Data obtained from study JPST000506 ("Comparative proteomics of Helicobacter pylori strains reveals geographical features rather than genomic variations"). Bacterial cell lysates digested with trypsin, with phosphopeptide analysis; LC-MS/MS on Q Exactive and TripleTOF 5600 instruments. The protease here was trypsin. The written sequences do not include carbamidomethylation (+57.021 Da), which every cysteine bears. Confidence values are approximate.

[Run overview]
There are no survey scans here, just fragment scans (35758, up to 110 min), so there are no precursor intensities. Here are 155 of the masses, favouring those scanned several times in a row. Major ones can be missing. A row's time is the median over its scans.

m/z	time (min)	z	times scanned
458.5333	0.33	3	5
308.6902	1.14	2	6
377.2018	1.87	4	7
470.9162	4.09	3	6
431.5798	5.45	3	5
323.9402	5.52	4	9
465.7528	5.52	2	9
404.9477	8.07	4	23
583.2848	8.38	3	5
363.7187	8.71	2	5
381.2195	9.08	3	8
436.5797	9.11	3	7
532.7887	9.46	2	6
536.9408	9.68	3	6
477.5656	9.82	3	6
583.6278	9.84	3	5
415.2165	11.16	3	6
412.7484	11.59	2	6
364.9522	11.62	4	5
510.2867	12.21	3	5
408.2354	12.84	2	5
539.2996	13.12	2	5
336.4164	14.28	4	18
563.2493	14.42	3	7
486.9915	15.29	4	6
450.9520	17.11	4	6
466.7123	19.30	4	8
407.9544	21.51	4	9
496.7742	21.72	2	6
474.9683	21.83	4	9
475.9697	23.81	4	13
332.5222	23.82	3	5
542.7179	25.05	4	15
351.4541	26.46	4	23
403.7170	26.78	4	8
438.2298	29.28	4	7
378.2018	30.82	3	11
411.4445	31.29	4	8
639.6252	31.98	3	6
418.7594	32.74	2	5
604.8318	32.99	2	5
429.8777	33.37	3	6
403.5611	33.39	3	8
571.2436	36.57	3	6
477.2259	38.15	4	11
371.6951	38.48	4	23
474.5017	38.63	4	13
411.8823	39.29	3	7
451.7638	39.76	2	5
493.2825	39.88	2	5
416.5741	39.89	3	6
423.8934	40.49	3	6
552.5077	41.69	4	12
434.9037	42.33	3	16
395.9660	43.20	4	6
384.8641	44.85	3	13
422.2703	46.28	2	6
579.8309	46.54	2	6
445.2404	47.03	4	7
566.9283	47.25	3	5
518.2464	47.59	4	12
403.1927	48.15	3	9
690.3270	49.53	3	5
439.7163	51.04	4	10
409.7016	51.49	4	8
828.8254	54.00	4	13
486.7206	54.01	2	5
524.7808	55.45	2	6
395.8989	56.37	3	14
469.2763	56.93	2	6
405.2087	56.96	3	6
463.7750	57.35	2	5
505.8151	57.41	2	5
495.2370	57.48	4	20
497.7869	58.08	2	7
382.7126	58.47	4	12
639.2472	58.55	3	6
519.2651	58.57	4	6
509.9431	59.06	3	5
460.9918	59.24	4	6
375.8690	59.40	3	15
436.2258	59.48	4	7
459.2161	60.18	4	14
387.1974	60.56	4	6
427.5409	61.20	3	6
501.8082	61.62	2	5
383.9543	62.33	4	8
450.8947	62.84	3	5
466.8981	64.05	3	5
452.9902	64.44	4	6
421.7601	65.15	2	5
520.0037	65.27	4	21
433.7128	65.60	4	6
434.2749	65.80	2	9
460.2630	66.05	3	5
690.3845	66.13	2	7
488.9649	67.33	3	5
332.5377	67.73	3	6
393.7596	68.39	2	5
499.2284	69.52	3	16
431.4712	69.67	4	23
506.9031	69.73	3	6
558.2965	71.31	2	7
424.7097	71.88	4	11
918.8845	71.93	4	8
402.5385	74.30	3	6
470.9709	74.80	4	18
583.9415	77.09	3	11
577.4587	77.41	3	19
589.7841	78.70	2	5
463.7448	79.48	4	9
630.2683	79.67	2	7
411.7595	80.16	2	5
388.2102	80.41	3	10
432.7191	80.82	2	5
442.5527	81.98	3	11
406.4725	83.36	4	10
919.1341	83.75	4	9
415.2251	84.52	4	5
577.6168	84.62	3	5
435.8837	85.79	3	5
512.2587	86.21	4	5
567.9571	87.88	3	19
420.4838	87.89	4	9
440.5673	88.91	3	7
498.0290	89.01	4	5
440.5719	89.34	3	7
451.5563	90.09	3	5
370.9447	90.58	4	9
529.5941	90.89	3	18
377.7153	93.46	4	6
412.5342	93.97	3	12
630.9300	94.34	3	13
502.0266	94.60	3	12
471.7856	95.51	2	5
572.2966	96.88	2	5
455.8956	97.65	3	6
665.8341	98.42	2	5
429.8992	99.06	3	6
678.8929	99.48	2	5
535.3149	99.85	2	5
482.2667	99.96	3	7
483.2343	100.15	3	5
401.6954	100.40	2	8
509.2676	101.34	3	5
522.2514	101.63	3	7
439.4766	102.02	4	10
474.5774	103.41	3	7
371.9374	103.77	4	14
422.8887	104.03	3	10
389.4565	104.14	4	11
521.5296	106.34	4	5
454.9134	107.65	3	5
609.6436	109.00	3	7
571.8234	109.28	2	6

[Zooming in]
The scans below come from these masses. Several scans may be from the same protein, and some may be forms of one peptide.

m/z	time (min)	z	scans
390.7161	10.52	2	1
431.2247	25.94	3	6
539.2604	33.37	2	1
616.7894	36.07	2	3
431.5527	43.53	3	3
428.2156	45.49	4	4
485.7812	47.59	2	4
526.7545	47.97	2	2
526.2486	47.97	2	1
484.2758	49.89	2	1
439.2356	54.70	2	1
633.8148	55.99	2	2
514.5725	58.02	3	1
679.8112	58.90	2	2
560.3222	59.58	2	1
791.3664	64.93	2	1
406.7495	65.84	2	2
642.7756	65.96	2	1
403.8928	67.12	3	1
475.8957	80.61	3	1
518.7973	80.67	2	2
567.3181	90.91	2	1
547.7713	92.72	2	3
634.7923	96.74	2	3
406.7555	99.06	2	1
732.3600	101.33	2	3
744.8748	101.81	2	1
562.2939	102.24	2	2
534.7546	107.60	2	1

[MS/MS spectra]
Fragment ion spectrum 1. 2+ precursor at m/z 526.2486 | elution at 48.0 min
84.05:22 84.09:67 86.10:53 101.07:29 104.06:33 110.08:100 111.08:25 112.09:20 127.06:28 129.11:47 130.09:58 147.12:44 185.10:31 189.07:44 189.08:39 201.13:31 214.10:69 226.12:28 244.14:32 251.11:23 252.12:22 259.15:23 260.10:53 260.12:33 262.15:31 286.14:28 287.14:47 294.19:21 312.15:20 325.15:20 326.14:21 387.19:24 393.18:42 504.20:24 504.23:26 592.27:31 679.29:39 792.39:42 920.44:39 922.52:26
Peak identities:
147.12 → y1
189.07 → b2
260.10 → b3
393.18 → y3
504.20 → y4-NH3
592.27 → y5
792.39 → y7
920.44 → y9
Peptide call: MGALSAQMDK
Assignment confidence: firm
From: Carbon-nitrogen hydrolase family protein (HG562_07355, A0AAE7TRI7)

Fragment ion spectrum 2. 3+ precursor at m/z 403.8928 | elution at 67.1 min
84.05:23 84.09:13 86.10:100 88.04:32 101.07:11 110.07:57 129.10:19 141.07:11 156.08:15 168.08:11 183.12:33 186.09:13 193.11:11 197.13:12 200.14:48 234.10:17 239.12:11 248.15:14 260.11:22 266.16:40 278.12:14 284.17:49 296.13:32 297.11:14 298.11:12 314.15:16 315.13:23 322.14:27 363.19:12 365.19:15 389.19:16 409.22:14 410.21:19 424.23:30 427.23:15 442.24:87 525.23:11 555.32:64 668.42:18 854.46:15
Peak identities:
193.11 → y3^2+
200.14 → a2
278.12 → GTH-H2O internal
284.17 → y2
296.13 → GTH internal
424.23 → y4-H2O
442.24 → y4
525.23 → b5-NH3
555.32 → y5
668.42 → y6
854.46 → y8
Peptide call: NLQGEIIGTHK
Assignment confidence: firm
From: a variant or close relative of tRNA-specific 2-thiouridylase MnmA (mnmA, Q9ZJQ0)

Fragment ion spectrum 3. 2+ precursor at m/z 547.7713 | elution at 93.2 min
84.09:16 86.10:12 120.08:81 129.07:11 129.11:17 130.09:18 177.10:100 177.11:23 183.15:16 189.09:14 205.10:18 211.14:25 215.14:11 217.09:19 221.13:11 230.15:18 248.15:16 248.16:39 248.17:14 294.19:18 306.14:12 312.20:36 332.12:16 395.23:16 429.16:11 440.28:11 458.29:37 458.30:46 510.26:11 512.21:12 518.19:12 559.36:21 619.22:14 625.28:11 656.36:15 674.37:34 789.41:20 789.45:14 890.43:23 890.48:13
Peak identities:
120.08 → imm. F
177.10 → a2
205.10 → b2
215.14 → LT internal
230.15 → y2-H2O
248.16 → y2
294.19 → TPL-H2O internal
312.20 → TPL internal
458.30 → y4
510.26 → y9-H2O^2+
518.19 → b5-H2O
656.36 → y6-H2O
674.37 → y6
789.41 → y7
Peptide call: GFTDDTPLTK
Assignment confidence: firm
From: Flagellar motor protein (motB, A0A3G5AMR5)

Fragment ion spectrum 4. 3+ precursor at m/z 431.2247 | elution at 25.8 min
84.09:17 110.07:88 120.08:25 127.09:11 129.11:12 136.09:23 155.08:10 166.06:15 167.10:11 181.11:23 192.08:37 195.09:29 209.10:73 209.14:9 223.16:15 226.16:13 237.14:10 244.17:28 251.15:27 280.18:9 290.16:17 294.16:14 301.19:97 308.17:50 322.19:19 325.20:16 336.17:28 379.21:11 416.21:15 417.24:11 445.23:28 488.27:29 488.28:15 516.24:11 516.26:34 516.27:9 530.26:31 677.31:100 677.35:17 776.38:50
Peak identities:
155.08 → GP internal
181.11 → a2
195.09 → GH internal
209.10 → b2
209.14 → HV-CO internal
226.16 → y2-H2O
237.14 → HV internal
244.17 → y2
301.19 → y3
308.17 → b6^2+
322.19 → b3
379.21 → b4
416.21 → y4
445.23 → HLGH internal
488.27 → a5
516.24 → b10-NH3^2+
516.27 → b5
530.26 → y5
677.31 → y6
776.38 → y7
Peptide call: AHLGHVFNDGPK
Assignment confidence: firm
From: Peptide methionine sulfoxide reductase MsrA/MsrB (msrAB, Q9ZMK8)

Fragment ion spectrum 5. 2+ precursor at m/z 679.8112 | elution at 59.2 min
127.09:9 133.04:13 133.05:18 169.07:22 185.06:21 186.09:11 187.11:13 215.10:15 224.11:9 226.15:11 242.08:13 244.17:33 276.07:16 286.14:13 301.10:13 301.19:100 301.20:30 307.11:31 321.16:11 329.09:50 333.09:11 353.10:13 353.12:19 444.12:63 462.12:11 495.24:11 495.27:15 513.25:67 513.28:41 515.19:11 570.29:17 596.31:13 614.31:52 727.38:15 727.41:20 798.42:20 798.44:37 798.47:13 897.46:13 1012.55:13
Peak identities:
133.04 → imm. C(cam)
244.17 → y2
301.19 → y3
329.09 → b3-H2O
444.12 → b4-H2O
462.12 → b4
513.28 → y5
596.31 → y6-H2O
614.31 → y6
798.44 → y8
1012.55 → y10
Peptide call: EGCDVAITPDGPK
Assignment confidence: firm
From: DUF374 domain-containing protein (BB432_03525, A0A0M9W8S5)

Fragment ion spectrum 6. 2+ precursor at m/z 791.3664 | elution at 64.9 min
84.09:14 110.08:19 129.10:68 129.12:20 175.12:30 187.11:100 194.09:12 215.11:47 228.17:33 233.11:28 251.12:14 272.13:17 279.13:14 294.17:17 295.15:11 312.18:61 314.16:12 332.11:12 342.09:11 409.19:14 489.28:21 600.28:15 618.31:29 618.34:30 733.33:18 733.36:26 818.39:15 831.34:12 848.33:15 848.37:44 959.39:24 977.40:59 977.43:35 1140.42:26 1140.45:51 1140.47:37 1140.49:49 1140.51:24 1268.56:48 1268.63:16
Peak identities:
175.12 → y1
187.11 → a2
272.13 → y2-NH3
489.28 → y4
618.31 → y5
733.33 → y6
831.34 → y7-NH3
848.37 → y7
959.39 → y8-H2O
977.43 → y8
1140.47 → y9
1268.56 → y10
Peptide call: DVVKYEDDESLNR
Assignment confidence: firm
From: Peptide methionine sulfoxide reductase MsrA/MsrB (msrAB, Q9ZMK8)

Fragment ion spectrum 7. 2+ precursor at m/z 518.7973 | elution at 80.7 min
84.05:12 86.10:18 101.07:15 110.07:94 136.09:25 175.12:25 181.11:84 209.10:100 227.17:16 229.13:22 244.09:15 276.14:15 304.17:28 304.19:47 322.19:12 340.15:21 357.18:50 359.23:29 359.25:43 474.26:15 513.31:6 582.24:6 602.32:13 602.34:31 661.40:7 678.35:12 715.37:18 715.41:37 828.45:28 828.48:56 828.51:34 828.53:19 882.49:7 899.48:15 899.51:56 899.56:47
Peak identities:
101.07 → imm. Q
110.07 → imm. H
175.12 → y1
181.11 → a2
209.10 → b2
229.13 → y2-NH3
304.17 → b3-H2O
357.18 → LQD internal
359.25 → y3
602.32 → y5
678.35 → b6
715.41 → y6
828.51 → y7
882.49 → y8-NH3
Peptide call: HALLQDIAR
Assignment confidence: fair
Also possible: HAILQDIAR (speculative)
These differ only by I and L, which have the same mass.
From: Periplasmic protein (BB406_06630, A0AAE5U882)

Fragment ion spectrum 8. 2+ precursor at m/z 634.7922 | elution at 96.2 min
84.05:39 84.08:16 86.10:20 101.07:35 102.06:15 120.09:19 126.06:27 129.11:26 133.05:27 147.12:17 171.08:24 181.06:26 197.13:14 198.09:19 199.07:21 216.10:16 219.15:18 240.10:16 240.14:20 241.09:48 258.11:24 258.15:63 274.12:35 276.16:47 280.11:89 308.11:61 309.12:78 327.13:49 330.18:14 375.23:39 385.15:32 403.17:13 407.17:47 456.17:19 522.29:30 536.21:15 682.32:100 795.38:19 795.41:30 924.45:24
Peak identities:
147.12 → y1
199.07 → b2-H2O
258.15 → y2-H2O
276.16 → y2
327.13 → b3-H2O
375.23 → y3
385.15 → EIC-H2O internal
403.17 → EIC internal
407.17 → CFV internal
456.17 → b4-H2O
522.29 → y4
682.32 → y5
795.41 → y6
924.45 → y7
Peptide call: ESQEICFVEK
Assignment confidence: firm
From: tRNA-specific 2-thiouridylase MnmA (mnmA, Q9ZJQ0)

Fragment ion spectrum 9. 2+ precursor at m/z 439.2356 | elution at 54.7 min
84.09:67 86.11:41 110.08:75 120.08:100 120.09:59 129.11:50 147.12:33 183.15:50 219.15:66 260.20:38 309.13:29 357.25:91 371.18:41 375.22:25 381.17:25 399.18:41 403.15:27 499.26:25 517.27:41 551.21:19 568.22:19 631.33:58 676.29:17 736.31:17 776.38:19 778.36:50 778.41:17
Peak identities:
120.08 → imm. F
219.15 → a2
357.25 → y3
371.18 → CPL internal
517.27 → y4
631.33 → y5
778.41 → y6
Peptide call: VFNCPLK
Assignment confidence: good
From: Uracil-DNA glycosylase (HGK51_03190, A0ABD7CF24)

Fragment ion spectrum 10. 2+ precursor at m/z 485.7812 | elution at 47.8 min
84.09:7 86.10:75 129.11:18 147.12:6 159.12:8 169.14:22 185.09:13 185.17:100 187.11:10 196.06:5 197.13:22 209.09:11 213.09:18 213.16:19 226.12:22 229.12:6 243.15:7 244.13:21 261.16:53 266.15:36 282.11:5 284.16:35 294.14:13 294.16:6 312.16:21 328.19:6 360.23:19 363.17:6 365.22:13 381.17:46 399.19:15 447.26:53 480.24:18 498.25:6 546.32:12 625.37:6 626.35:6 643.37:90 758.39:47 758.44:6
Peak identities:
147.12 → y1
185.17 → a2
187.11 → VS internal
213.16 → b2
243.15 → y2-H2O
244.13 → y2-NH3
261.16 → y2
266.15 → PVS-H2O internal
284.16 → PVS internal
312.16 → DPV internal
328.19 → b3
360.23 → y3
399.19 → DPVS internal
447.26 → y4
546.32 → y5
625.37 → y6-H2O
626.35 → y6-NH3
643.37 → y6
758.39 → y7
Peptide call: VIDPVSVNK
Assignment confidence: firm
From: Peptide methionine sulfoxide reductase MsrA/MsrB (msrAB, Q9ZMK8)

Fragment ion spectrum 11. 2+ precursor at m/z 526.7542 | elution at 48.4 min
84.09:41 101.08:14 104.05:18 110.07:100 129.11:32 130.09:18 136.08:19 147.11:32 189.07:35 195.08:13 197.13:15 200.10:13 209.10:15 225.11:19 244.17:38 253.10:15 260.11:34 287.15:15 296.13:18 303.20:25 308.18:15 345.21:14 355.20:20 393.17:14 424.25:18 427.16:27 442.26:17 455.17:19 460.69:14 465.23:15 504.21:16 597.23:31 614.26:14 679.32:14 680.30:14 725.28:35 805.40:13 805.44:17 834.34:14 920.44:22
Peak identities:
147.11 → y1
244.17 → y2
345.21 → y3
424.25 → y4-H2O
442.26 → y4
805.44 → y7
Peptide call: SCSLYPTPK
Assignment confidence: good
From: Periplasmic protein (HGK51_03995, A0ABD7CCL4)

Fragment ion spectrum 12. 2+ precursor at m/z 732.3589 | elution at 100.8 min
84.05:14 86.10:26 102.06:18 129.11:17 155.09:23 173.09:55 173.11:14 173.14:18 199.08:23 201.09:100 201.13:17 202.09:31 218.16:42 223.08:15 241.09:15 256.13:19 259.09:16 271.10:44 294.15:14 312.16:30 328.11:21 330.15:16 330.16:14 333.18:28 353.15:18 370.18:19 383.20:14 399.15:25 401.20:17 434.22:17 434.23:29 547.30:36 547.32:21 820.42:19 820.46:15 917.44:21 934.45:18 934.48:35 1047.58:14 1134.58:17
Peak identities:
86.10 → imm. L/I
102.06 → imm. E
173.09 → a2
201.09 → b2
201.13 → y2-NH3
202.09 → NS internal
218.16 → y2
333.18 → y3
399.15 → b4-H2O
434.23 → y4
547.30 → y5
820.46 → y8
917.44 → b9
934.48 → y9
1047.58 → y10
1134.58 → y11
Peptide call: AEESINSSVLTDAK
Assignment confidence: firm
From: Carbamoyl phosphate synthase large chain (carB, A0ABD7CDI0)

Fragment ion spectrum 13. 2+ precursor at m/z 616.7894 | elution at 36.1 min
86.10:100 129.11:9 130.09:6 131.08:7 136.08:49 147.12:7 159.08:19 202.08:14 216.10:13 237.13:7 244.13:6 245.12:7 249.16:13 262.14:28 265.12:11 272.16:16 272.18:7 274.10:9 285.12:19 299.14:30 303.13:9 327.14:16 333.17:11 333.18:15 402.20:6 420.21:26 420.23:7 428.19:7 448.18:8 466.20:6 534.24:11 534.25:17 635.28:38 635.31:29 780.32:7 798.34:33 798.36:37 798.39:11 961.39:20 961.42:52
Peak identities:
131.08 → a2
136.08 → imm. Y
147.12 → y1
159.08 → b2
202.08 → NS internal
216.10 → TN internal
237.13 → YT-CO internal
244.13 → y2-H2O
262.14 → y2
265.12 → YT internal
272.16 → b3
274.10 → SAD internal
285.12 → TNS-H2O internal
299.14 → YY-CO internal
303.13 → TNS internal
327.14 → YY internal
402.20 → y4-H2O
420.21 → y4
466.20 → YTNS internal
534.25 → y5
635.31 → y6
798.36 → y7
961.42 → y8
Peptide call: TGIYYTNSADK
Assignment confidence: firm
From: a variant or close relative of Peptide methionine sulfoxide reductase MsrA/MsrB (msrAB, Q9ZMK8)

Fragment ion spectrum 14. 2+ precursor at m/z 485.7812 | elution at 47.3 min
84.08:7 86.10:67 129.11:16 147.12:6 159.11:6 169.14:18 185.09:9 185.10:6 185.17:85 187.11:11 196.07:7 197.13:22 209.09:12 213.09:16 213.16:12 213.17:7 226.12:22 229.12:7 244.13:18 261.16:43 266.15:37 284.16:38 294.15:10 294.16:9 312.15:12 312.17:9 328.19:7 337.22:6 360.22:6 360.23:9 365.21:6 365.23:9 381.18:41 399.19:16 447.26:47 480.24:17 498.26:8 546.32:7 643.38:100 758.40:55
The same precursor as scan 10. Recurring here: that scan's b2, b3, y2, y4, y5, y6 and y7.
Peak identities:
185.17 → a2
187.11 → VS internal
213.16 → b2
244.13 → y2-NH3
261.16 → y2
266.15 → PVS-H2O internal
284.16 → PVS internal
328.19 → b3
399.19 → DPVS internal
447.26 → y4
546.32 → y5
643.38 → y6
758.40 → y7
Peptide call: VIDPVSVNK
Assignment confidence: firm
From: Peptide methionine sulfoxide reductase MsrA/MsrB (msrAB, Q9ZMK8)

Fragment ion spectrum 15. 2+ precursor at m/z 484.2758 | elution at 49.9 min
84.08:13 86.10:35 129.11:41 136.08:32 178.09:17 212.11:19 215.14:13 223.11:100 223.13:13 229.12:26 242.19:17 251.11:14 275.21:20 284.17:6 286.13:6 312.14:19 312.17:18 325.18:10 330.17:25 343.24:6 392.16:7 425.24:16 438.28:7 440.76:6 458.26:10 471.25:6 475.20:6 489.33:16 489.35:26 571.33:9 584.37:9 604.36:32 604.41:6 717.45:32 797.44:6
Peak identities:
86.10 → imm. L/I
136.08 → imm. Y
215.14 → TL internal
223.11 → a2
229.12 → ID internal
242.19 → LK internal
251.11 → b2
275.21 → y2
330.17 → IDT internal
343.24 → TLK internal
440.76 → y7^2+
458.26 → DTLK internal
489.35 → y4
604.36 → y5
717.45 → y6
Peptide call: SYIDTLKK
Assignment confidence: good
From: tRNA-specific 2-thiouridylase MnmA (mnmA, Q9ZJQ0)

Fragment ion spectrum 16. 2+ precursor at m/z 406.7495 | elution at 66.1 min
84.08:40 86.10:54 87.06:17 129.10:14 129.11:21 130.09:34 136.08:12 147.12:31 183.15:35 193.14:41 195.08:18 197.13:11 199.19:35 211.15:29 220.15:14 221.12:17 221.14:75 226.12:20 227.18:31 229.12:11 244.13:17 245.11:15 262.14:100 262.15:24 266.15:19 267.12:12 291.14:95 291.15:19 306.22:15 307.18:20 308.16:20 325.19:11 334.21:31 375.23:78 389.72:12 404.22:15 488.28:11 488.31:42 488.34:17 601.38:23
Peak identities:
129.10 → y1-H2O
147.12 → y1
245.11 → y2-NH3
262.14 → y2
308.16 → b3-NH3
325.19 → b3
375.23 → y3
488.31 → y4
601.38 → y5
Peptide call: NPLLIDK
Assignment confidence: good
Also possible: NPILLDK (speculative); NPLIIDK (speculative)
These differ only by I and L, which have the same mass.
From: Carbamoyl phosphate synthase large chain (carB, A0ABD7CDI0)

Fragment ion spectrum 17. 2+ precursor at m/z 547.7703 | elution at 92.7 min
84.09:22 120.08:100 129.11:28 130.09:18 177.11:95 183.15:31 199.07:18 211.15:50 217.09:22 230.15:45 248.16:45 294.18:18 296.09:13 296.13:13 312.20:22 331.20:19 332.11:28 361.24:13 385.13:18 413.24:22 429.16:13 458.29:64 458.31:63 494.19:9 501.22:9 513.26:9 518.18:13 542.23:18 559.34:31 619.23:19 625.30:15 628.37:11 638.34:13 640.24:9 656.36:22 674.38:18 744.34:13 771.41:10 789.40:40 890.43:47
The same precursor as scan 3. The peaks in common include scan 3's y2, y6 and y7.
Peak identities:
230.15 → y2-H2O
248.16 → y2
332.11 → TDD internal
361.24 → y3
429.16 → DDTP internal
458.29 → y4
518.18 → b5-H2O
559.34 → y5
619.23 → b6-H2O
656.36 → y6-H2O
674.38 → y6
789.40 → y7
890.43 → y8
Peptide call: GFTDDTPLTK
Assignment confidence: firm
From: Flagellar motor protein (motB, A0A3G5AMR5)

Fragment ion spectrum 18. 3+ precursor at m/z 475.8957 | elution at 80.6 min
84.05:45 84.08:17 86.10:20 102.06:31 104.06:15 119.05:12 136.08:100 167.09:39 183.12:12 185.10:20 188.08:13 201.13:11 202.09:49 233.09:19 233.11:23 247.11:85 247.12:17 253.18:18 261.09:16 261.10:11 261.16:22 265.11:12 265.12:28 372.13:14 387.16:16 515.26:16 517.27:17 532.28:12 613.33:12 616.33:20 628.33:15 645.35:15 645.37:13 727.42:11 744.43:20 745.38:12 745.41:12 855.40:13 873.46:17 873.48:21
Peak identities:
261.16 → y2
265.12 → a2
515.26 → y4-NH3
532.28 → y4
628.33 → y5-NH3
645.37 → y5
727.42 → y6-NH3
744.43 → y6
873.48 → y7
Peptide call: EYEMEVIRDNK
Assignment confidence: firm
From: Carbamoyl phosphate synthase large chain (carB, A0ABD7CDI0)

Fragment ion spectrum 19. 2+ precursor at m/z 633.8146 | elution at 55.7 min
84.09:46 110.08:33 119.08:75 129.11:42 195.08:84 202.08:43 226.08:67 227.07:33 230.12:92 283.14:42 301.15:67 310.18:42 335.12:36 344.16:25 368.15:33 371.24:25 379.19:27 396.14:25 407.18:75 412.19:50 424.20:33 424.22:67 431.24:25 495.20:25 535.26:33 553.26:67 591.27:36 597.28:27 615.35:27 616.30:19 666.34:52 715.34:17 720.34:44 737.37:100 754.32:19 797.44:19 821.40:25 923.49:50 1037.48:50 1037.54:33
Peak identities:
230.12 → b2
310.18 → y2
344.16 → b3
424.22 → y3
535.26 → y4-H2O
553.26 → y4
666.34 → y5
720.34 → y6-NH3
737.37 → y6
923.49 → y8
1037.54 → y9
Peptide call: TQNSVALENYK
Assignment confidence: firm
From: Riboflavin synthase (ribE, A0AAE7DTT9)

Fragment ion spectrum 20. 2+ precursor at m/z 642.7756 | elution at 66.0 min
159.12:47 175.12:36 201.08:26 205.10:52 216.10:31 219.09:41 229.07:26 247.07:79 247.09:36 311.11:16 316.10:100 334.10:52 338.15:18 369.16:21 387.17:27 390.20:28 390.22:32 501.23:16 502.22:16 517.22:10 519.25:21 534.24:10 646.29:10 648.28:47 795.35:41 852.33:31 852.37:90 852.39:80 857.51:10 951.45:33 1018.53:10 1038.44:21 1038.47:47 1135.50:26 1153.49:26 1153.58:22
Peak identities:
175.12 → y1
247.07 → b2
316.10 → b3-H2O
334.10 → b3
501.23 → y4-H2O
502.22 → y4-NH3
519.25 → y4
648.28 → y5
795.35 → y6
852.39 → y7
951.45 → y8
1038.47 → y9
1135.50 → y10-H2O
1153.49 → y10
Peptide call: MDSVGFEESQR
Assignment confidence: firm
From: DUF374 domain-containing protein (BB432_03525, A0A0M9W8S5)

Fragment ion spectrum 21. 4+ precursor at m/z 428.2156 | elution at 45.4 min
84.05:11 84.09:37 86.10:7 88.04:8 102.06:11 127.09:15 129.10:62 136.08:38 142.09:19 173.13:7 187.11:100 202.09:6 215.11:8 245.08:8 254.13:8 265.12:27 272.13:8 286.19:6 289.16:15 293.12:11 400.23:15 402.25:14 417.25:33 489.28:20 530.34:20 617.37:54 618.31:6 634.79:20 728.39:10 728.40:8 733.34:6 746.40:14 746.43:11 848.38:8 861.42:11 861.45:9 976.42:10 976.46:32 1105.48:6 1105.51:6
Relative to scan 6, this peptide measures about 128.12 Da heavier. Shifted by that mass: that scan's y5 to 746.43 (y6 here), y6 to 861.45 (y7 here), y7 to 976.46 (y8 here).
Peak identities:
136.08 → imm. Y
187.11 → a2
215.11 → b2
286.19 → y2-NH3
400.23 → y3-NH3
417.25 → y3
530.34 → y4
617.37 → y5
634.79 → y10^2+
728.40 → y6-H2O
746.43 → y6
861.45 → y7
976.46 → y8
1105.51 → y9
Peptide call: DVVKYEDDESLNRK
Assignment confidence: firm
From: Peptide methionine sulfoxide reductase MsrA/MsrB (msrAB, Q9ZMK8)

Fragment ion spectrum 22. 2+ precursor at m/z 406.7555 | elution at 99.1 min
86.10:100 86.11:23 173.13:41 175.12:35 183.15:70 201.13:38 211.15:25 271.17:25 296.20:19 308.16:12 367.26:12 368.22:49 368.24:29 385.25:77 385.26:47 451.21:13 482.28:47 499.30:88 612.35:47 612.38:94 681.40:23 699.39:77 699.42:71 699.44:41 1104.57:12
Peak identities:
173.13 → a2
175.12 → y1
201.13 → b2
271.17 → y2-NH3
296.20 → b3-H2O
368.22 → y3-NH3
385.26 → y3
482.28 → y4-NH3
499.30 → y4
612.38 → y5
681.40 → y6-H2O
699.42 → y6
Peptide call: LSLNPIR
Assignment confidence: firm
From: Site-2 protease family protein (EC547_02875, A0AB37UZQ0)

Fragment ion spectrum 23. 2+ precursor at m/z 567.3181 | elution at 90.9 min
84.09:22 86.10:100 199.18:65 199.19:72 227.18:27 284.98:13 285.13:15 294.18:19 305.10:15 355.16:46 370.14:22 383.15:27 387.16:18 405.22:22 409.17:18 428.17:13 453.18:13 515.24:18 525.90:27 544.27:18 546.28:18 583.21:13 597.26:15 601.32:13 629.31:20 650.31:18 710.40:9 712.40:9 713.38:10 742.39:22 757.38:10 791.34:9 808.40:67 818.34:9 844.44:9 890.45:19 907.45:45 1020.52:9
Peak identities:
199.18 → a2
294.18 → y2
650.31 → y5
712.40 → b7
808.40 → y7
890.45 → y8-NH3
907.45 → y8
Peptide call: LLVSANNQFK
Assignment confidence: firm
From: Outer membrane beta-barrel protein (HGK51_02000, A0ABD7CB85)

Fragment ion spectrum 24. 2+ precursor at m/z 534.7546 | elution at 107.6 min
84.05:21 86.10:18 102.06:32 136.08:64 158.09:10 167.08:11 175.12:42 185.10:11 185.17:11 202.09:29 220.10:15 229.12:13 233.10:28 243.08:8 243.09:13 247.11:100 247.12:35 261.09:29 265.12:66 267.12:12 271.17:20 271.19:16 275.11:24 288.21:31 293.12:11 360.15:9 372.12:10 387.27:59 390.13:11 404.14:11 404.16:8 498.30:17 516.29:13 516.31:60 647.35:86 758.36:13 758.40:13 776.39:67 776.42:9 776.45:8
Peak identities:
136.08 → imm. Y
158.09 → y1-NH3
175.12 → y1
233.10 → EM-CO internal
261.09 → EM internal
265.12 → a2
271.17 → y2-NH3
275.11 → b2-H2O
288.21 → y2
387.27 → y3
390.13 → EME internal
404.14 → b3-H2O
498.30 → y4-H2O
516.31 → y4
647.35 → y5
776.39 → y6
Peptide call: EYEMEVIR
Assignment confidence: firm
From: Carbamoyl phosphate synthase large chain (carB, A0ABD7CDI0)

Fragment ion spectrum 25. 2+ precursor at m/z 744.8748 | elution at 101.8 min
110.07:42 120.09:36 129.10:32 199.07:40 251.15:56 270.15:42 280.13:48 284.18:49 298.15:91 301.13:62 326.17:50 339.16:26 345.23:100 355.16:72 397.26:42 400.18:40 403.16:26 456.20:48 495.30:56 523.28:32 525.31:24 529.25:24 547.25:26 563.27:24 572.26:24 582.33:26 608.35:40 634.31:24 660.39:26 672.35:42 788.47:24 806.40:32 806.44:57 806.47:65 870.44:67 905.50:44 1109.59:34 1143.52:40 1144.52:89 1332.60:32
Peak identities:
129.10 → y1-H2O
199.07 → b2-H2O
355.16 → b4-H2O
397.26 → y3
525.31 → y5
608.35 → y6-CH4SO
672.35 → y6
870.44 → y8
Peptide call: ESVGFVPTM(ox)GALHK
Assignment confidence: good
From: Pantothenate synthetase (panC, A0AAW8XF15)

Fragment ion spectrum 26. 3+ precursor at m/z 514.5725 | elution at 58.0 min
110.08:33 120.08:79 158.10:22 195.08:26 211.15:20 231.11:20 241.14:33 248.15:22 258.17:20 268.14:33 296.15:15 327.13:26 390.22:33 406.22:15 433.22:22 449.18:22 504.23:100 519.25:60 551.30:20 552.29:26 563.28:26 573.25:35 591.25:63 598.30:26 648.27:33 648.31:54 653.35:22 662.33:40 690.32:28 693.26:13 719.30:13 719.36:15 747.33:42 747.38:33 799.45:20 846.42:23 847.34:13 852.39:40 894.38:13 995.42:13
Compared with scan 20, this peptide measures about 257.16 Da heavier. Recurring here: that scan's y4 and y7. Moved by the same mass: scan 20's b2 to 504.23 (b4 here), b3 to 591.25 (b5 here).
Peak identities:
390.22 → y3
504.23 → b4
519.25 → y4
573.25 → b5-H2O
591.25 → b5
662.33 → a6
690.32 → b6
747.33 → b7
852.39 → y7
Peptide call: TRMDSVGFEESQR
Assignment confidence: firm
From: DUF374 domain-containing protein (BB432_03525, A0A0M9W8S5)

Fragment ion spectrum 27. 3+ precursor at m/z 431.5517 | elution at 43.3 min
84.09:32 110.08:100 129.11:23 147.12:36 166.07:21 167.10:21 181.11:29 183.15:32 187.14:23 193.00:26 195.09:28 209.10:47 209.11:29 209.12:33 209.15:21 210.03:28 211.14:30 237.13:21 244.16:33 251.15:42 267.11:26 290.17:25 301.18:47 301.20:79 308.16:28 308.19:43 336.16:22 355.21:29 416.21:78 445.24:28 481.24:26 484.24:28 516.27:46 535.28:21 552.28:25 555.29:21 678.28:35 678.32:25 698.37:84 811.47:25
Peak identities:
181.11 → a2
244.16 → y2
416.21 → y4
516.27 → b5
678.32 → y6
Peptide call: AHLGHVFN(deam)DGPK
Assignment confidence: tentative
From: Peptide methionine sulfoxide reductase MsrA/MsrB (msrAB, Q9ZMK8), if the peptide is right

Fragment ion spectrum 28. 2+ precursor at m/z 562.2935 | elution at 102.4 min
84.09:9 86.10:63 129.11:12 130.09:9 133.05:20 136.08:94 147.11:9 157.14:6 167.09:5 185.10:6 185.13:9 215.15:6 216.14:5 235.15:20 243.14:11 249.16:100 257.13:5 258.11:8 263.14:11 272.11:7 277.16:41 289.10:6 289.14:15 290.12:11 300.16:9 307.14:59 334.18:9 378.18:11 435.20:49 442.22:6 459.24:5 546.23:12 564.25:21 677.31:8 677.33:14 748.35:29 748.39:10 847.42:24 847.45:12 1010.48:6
Peak identities:
147.11 → y1
249.16 → a2
258.11 → EGA internal
263.14 → YV internal
277.16 → b2
289.10 → GAC internal
289.14 → y2-H2O
290.12 → y2-NH3
300.16 → LEG internal
307.14 → y2
334.18 → YVA internal
378.18 → y3
435.20 → y4
546.23 → y5-H2O
564.25 → y5
677.33 → y6
748.35 → y7
847.42 → y8
1010.48 → y9
Peptide call: IYVALEGACK
Assignment confidence: firm
From: NifU family protein (AA973_06865, A0A086RRN0)

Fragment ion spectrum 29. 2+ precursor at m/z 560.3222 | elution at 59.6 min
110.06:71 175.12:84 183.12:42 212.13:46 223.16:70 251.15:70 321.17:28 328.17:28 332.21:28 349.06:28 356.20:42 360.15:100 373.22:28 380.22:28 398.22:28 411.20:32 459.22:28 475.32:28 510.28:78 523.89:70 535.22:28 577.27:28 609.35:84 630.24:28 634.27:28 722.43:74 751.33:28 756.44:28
Peak identities:
175.12 → y1
356.20 → y3-NH3
373.22 → y3
380.22 → b3-H2O
398.22 → b3
510.28 → y4
609.35 → y5
722.43 → y6
Peptide call: LFHLVHPTR
Assignment confidence: firm
From: a variant or close relative of Pantothenate synthetase (panC, A0AAW8XF15)

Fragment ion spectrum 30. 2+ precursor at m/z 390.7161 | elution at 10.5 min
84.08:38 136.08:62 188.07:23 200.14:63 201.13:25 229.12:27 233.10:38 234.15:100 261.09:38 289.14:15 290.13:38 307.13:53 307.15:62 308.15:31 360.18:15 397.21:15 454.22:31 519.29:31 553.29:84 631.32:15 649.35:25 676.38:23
Peak identities:
84.08 → imm. K-NH3
200.14 → a2
234.15 → y2
397.21 → y3
553.29 → y5
649.35 → y6-NH3
Peptide call: NIVGYSK
Assignment confidence: good
From: Carbamoyl phosphate synthase large chain (carB, A0ABD7CDI0)

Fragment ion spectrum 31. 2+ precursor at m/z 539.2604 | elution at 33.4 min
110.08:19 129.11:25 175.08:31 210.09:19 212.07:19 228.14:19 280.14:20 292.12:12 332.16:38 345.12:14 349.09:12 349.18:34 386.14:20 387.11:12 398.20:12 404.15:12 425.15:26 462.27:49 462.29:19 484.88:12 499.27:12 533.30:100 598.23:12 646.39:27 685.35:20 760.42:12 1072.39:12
Peak identities:
332.16 → y3-NH3
349.18 → y3
462.27 → y4
533.30 → y5
646.39 → y6
760.42 → y7
Peptide call: DSDNLALSSR
Assignment confidence: firm
From: Pantothenate synthetase (panC, A0AAW8XF15)

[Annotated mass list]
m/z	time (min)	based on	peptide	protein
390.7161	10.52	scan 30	NIVGYSK	carB
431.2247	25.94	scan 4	AHLGHVFNDGPK	msrAB
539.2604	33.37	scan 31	DSDNLALSSR	panC
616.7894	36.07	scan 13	TGIYYTNSADK	a variant or close relative of msrAB
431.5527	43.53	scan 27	AHLGHVFN(deam)DGPK (only a guess)	msrAB, if the peptide is right
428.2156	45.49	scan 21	DVVKYEDDESLNRK	msrAB
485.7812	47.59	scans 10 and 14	VIDPVSVNK	msrAB
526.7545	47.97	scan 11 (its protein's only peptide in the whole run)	SCSLYPTPK	Periplasmic protein (A0ABD7CCL4) (rests on one peptide)
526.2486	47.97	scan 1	MGALSAQMDK	Carbon-nitrogen hydrolase family protein (A0AAE7TRI7)
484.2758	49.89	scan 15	SYIDTLKK	mnmA
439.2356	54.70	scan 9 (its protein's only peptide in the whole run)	VFNCPLK	Uracil-DNA glycosylase (A0ABD7CF24) (rests on one peptide)
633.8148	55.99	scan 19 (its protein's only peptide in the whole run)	TQNSVALENYK	ribE (rests on one peptide)
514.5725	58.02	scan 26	TRMDSVGFEESQR	DUF374 domain-containing protein (A0A0M9W8S5)
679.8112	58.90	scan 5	EGCDVAITPDGPK	DUF374 domain-containing protein (A0A0M9W8S5)
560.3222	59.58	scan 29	LFHLVHPTR	a variant or close relative of panC
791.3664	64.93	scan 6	DVVKYEDDESLNR	msrAB
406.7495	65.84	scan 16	NPLLIDK	carB
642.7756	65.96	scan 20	MDSVGFEESQR	DUF374 domain-containing protein (A0A0M9W8S5)
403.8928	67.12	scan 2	NLQGEIIGTHK	a variant or close relative of mnmA
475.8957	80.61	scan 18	EYEMEVIRDNK	carB
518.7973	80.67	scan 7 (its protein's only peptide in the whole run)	HALLQDIAR (I or L uncertain)	Periplasmic protein (A0AAE5U882) (rests on one peptide)
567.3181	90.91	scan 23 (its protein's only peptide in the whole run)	LLVSANNQFK	Outer membrane beta-barrel protein (A0ABD7CB85) (rests on one peptide)
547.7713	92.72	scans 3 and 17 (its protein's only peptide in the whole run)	GFTDDTPLTK	motB (rests on one peptide)
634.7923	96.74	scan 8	ESQEICFVEK	mnmA
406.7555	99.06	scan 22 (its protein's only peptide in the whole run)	LSLNPIR	Site-2 protease family protein (A0AB37UZQ0) (rests on one peptide)
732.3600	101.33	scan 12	AEESINSSVLTDAK	carB
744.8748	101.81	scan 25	ESVGFVPTM(ox)GALHK	panC
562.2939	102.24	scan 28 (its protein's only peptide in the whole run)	IYVALEGACK	NifU family protein (A0A086RRN0) (rests on one peptide)
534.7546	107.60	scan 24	EYEMEVIR	carB

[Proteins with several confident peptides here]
- Scans 2, 8 and 15: 3 peptides of tRNA-specific 2-thiouridylase MnmA (mnmA, Q9ZJQ0) or of its close relatives.
- Scans 4, 6, 10, 13, 14 and 21: 5 peptides of Peptide methionine sulfoxide reductase MsrA/MsrB (msrAB, Q9ZMK8) or of its close relatives. Scan 27 may belong here too.
- Scans 5, 20 and 26: 3 peptides of DUF374 domain-containing protein (BB432_03525, A0A0M9W8S5). These scans cover residues 115-127 and 201-213 of its 217 residues.
- Scans 12, 16, 18, 24 and 30: 5 peptides of Carbamoyl phosphate synthase large chain (carB, A0ABD7CDI0). These scans cover residues 213-223, 463-476, 750-756 and 886-892 of its 1085 residues.
- Scans 25, 29 and 31: 3 peptides of Pantothenate synthetase (panC, A0AAW8XF15) or of its close relatives.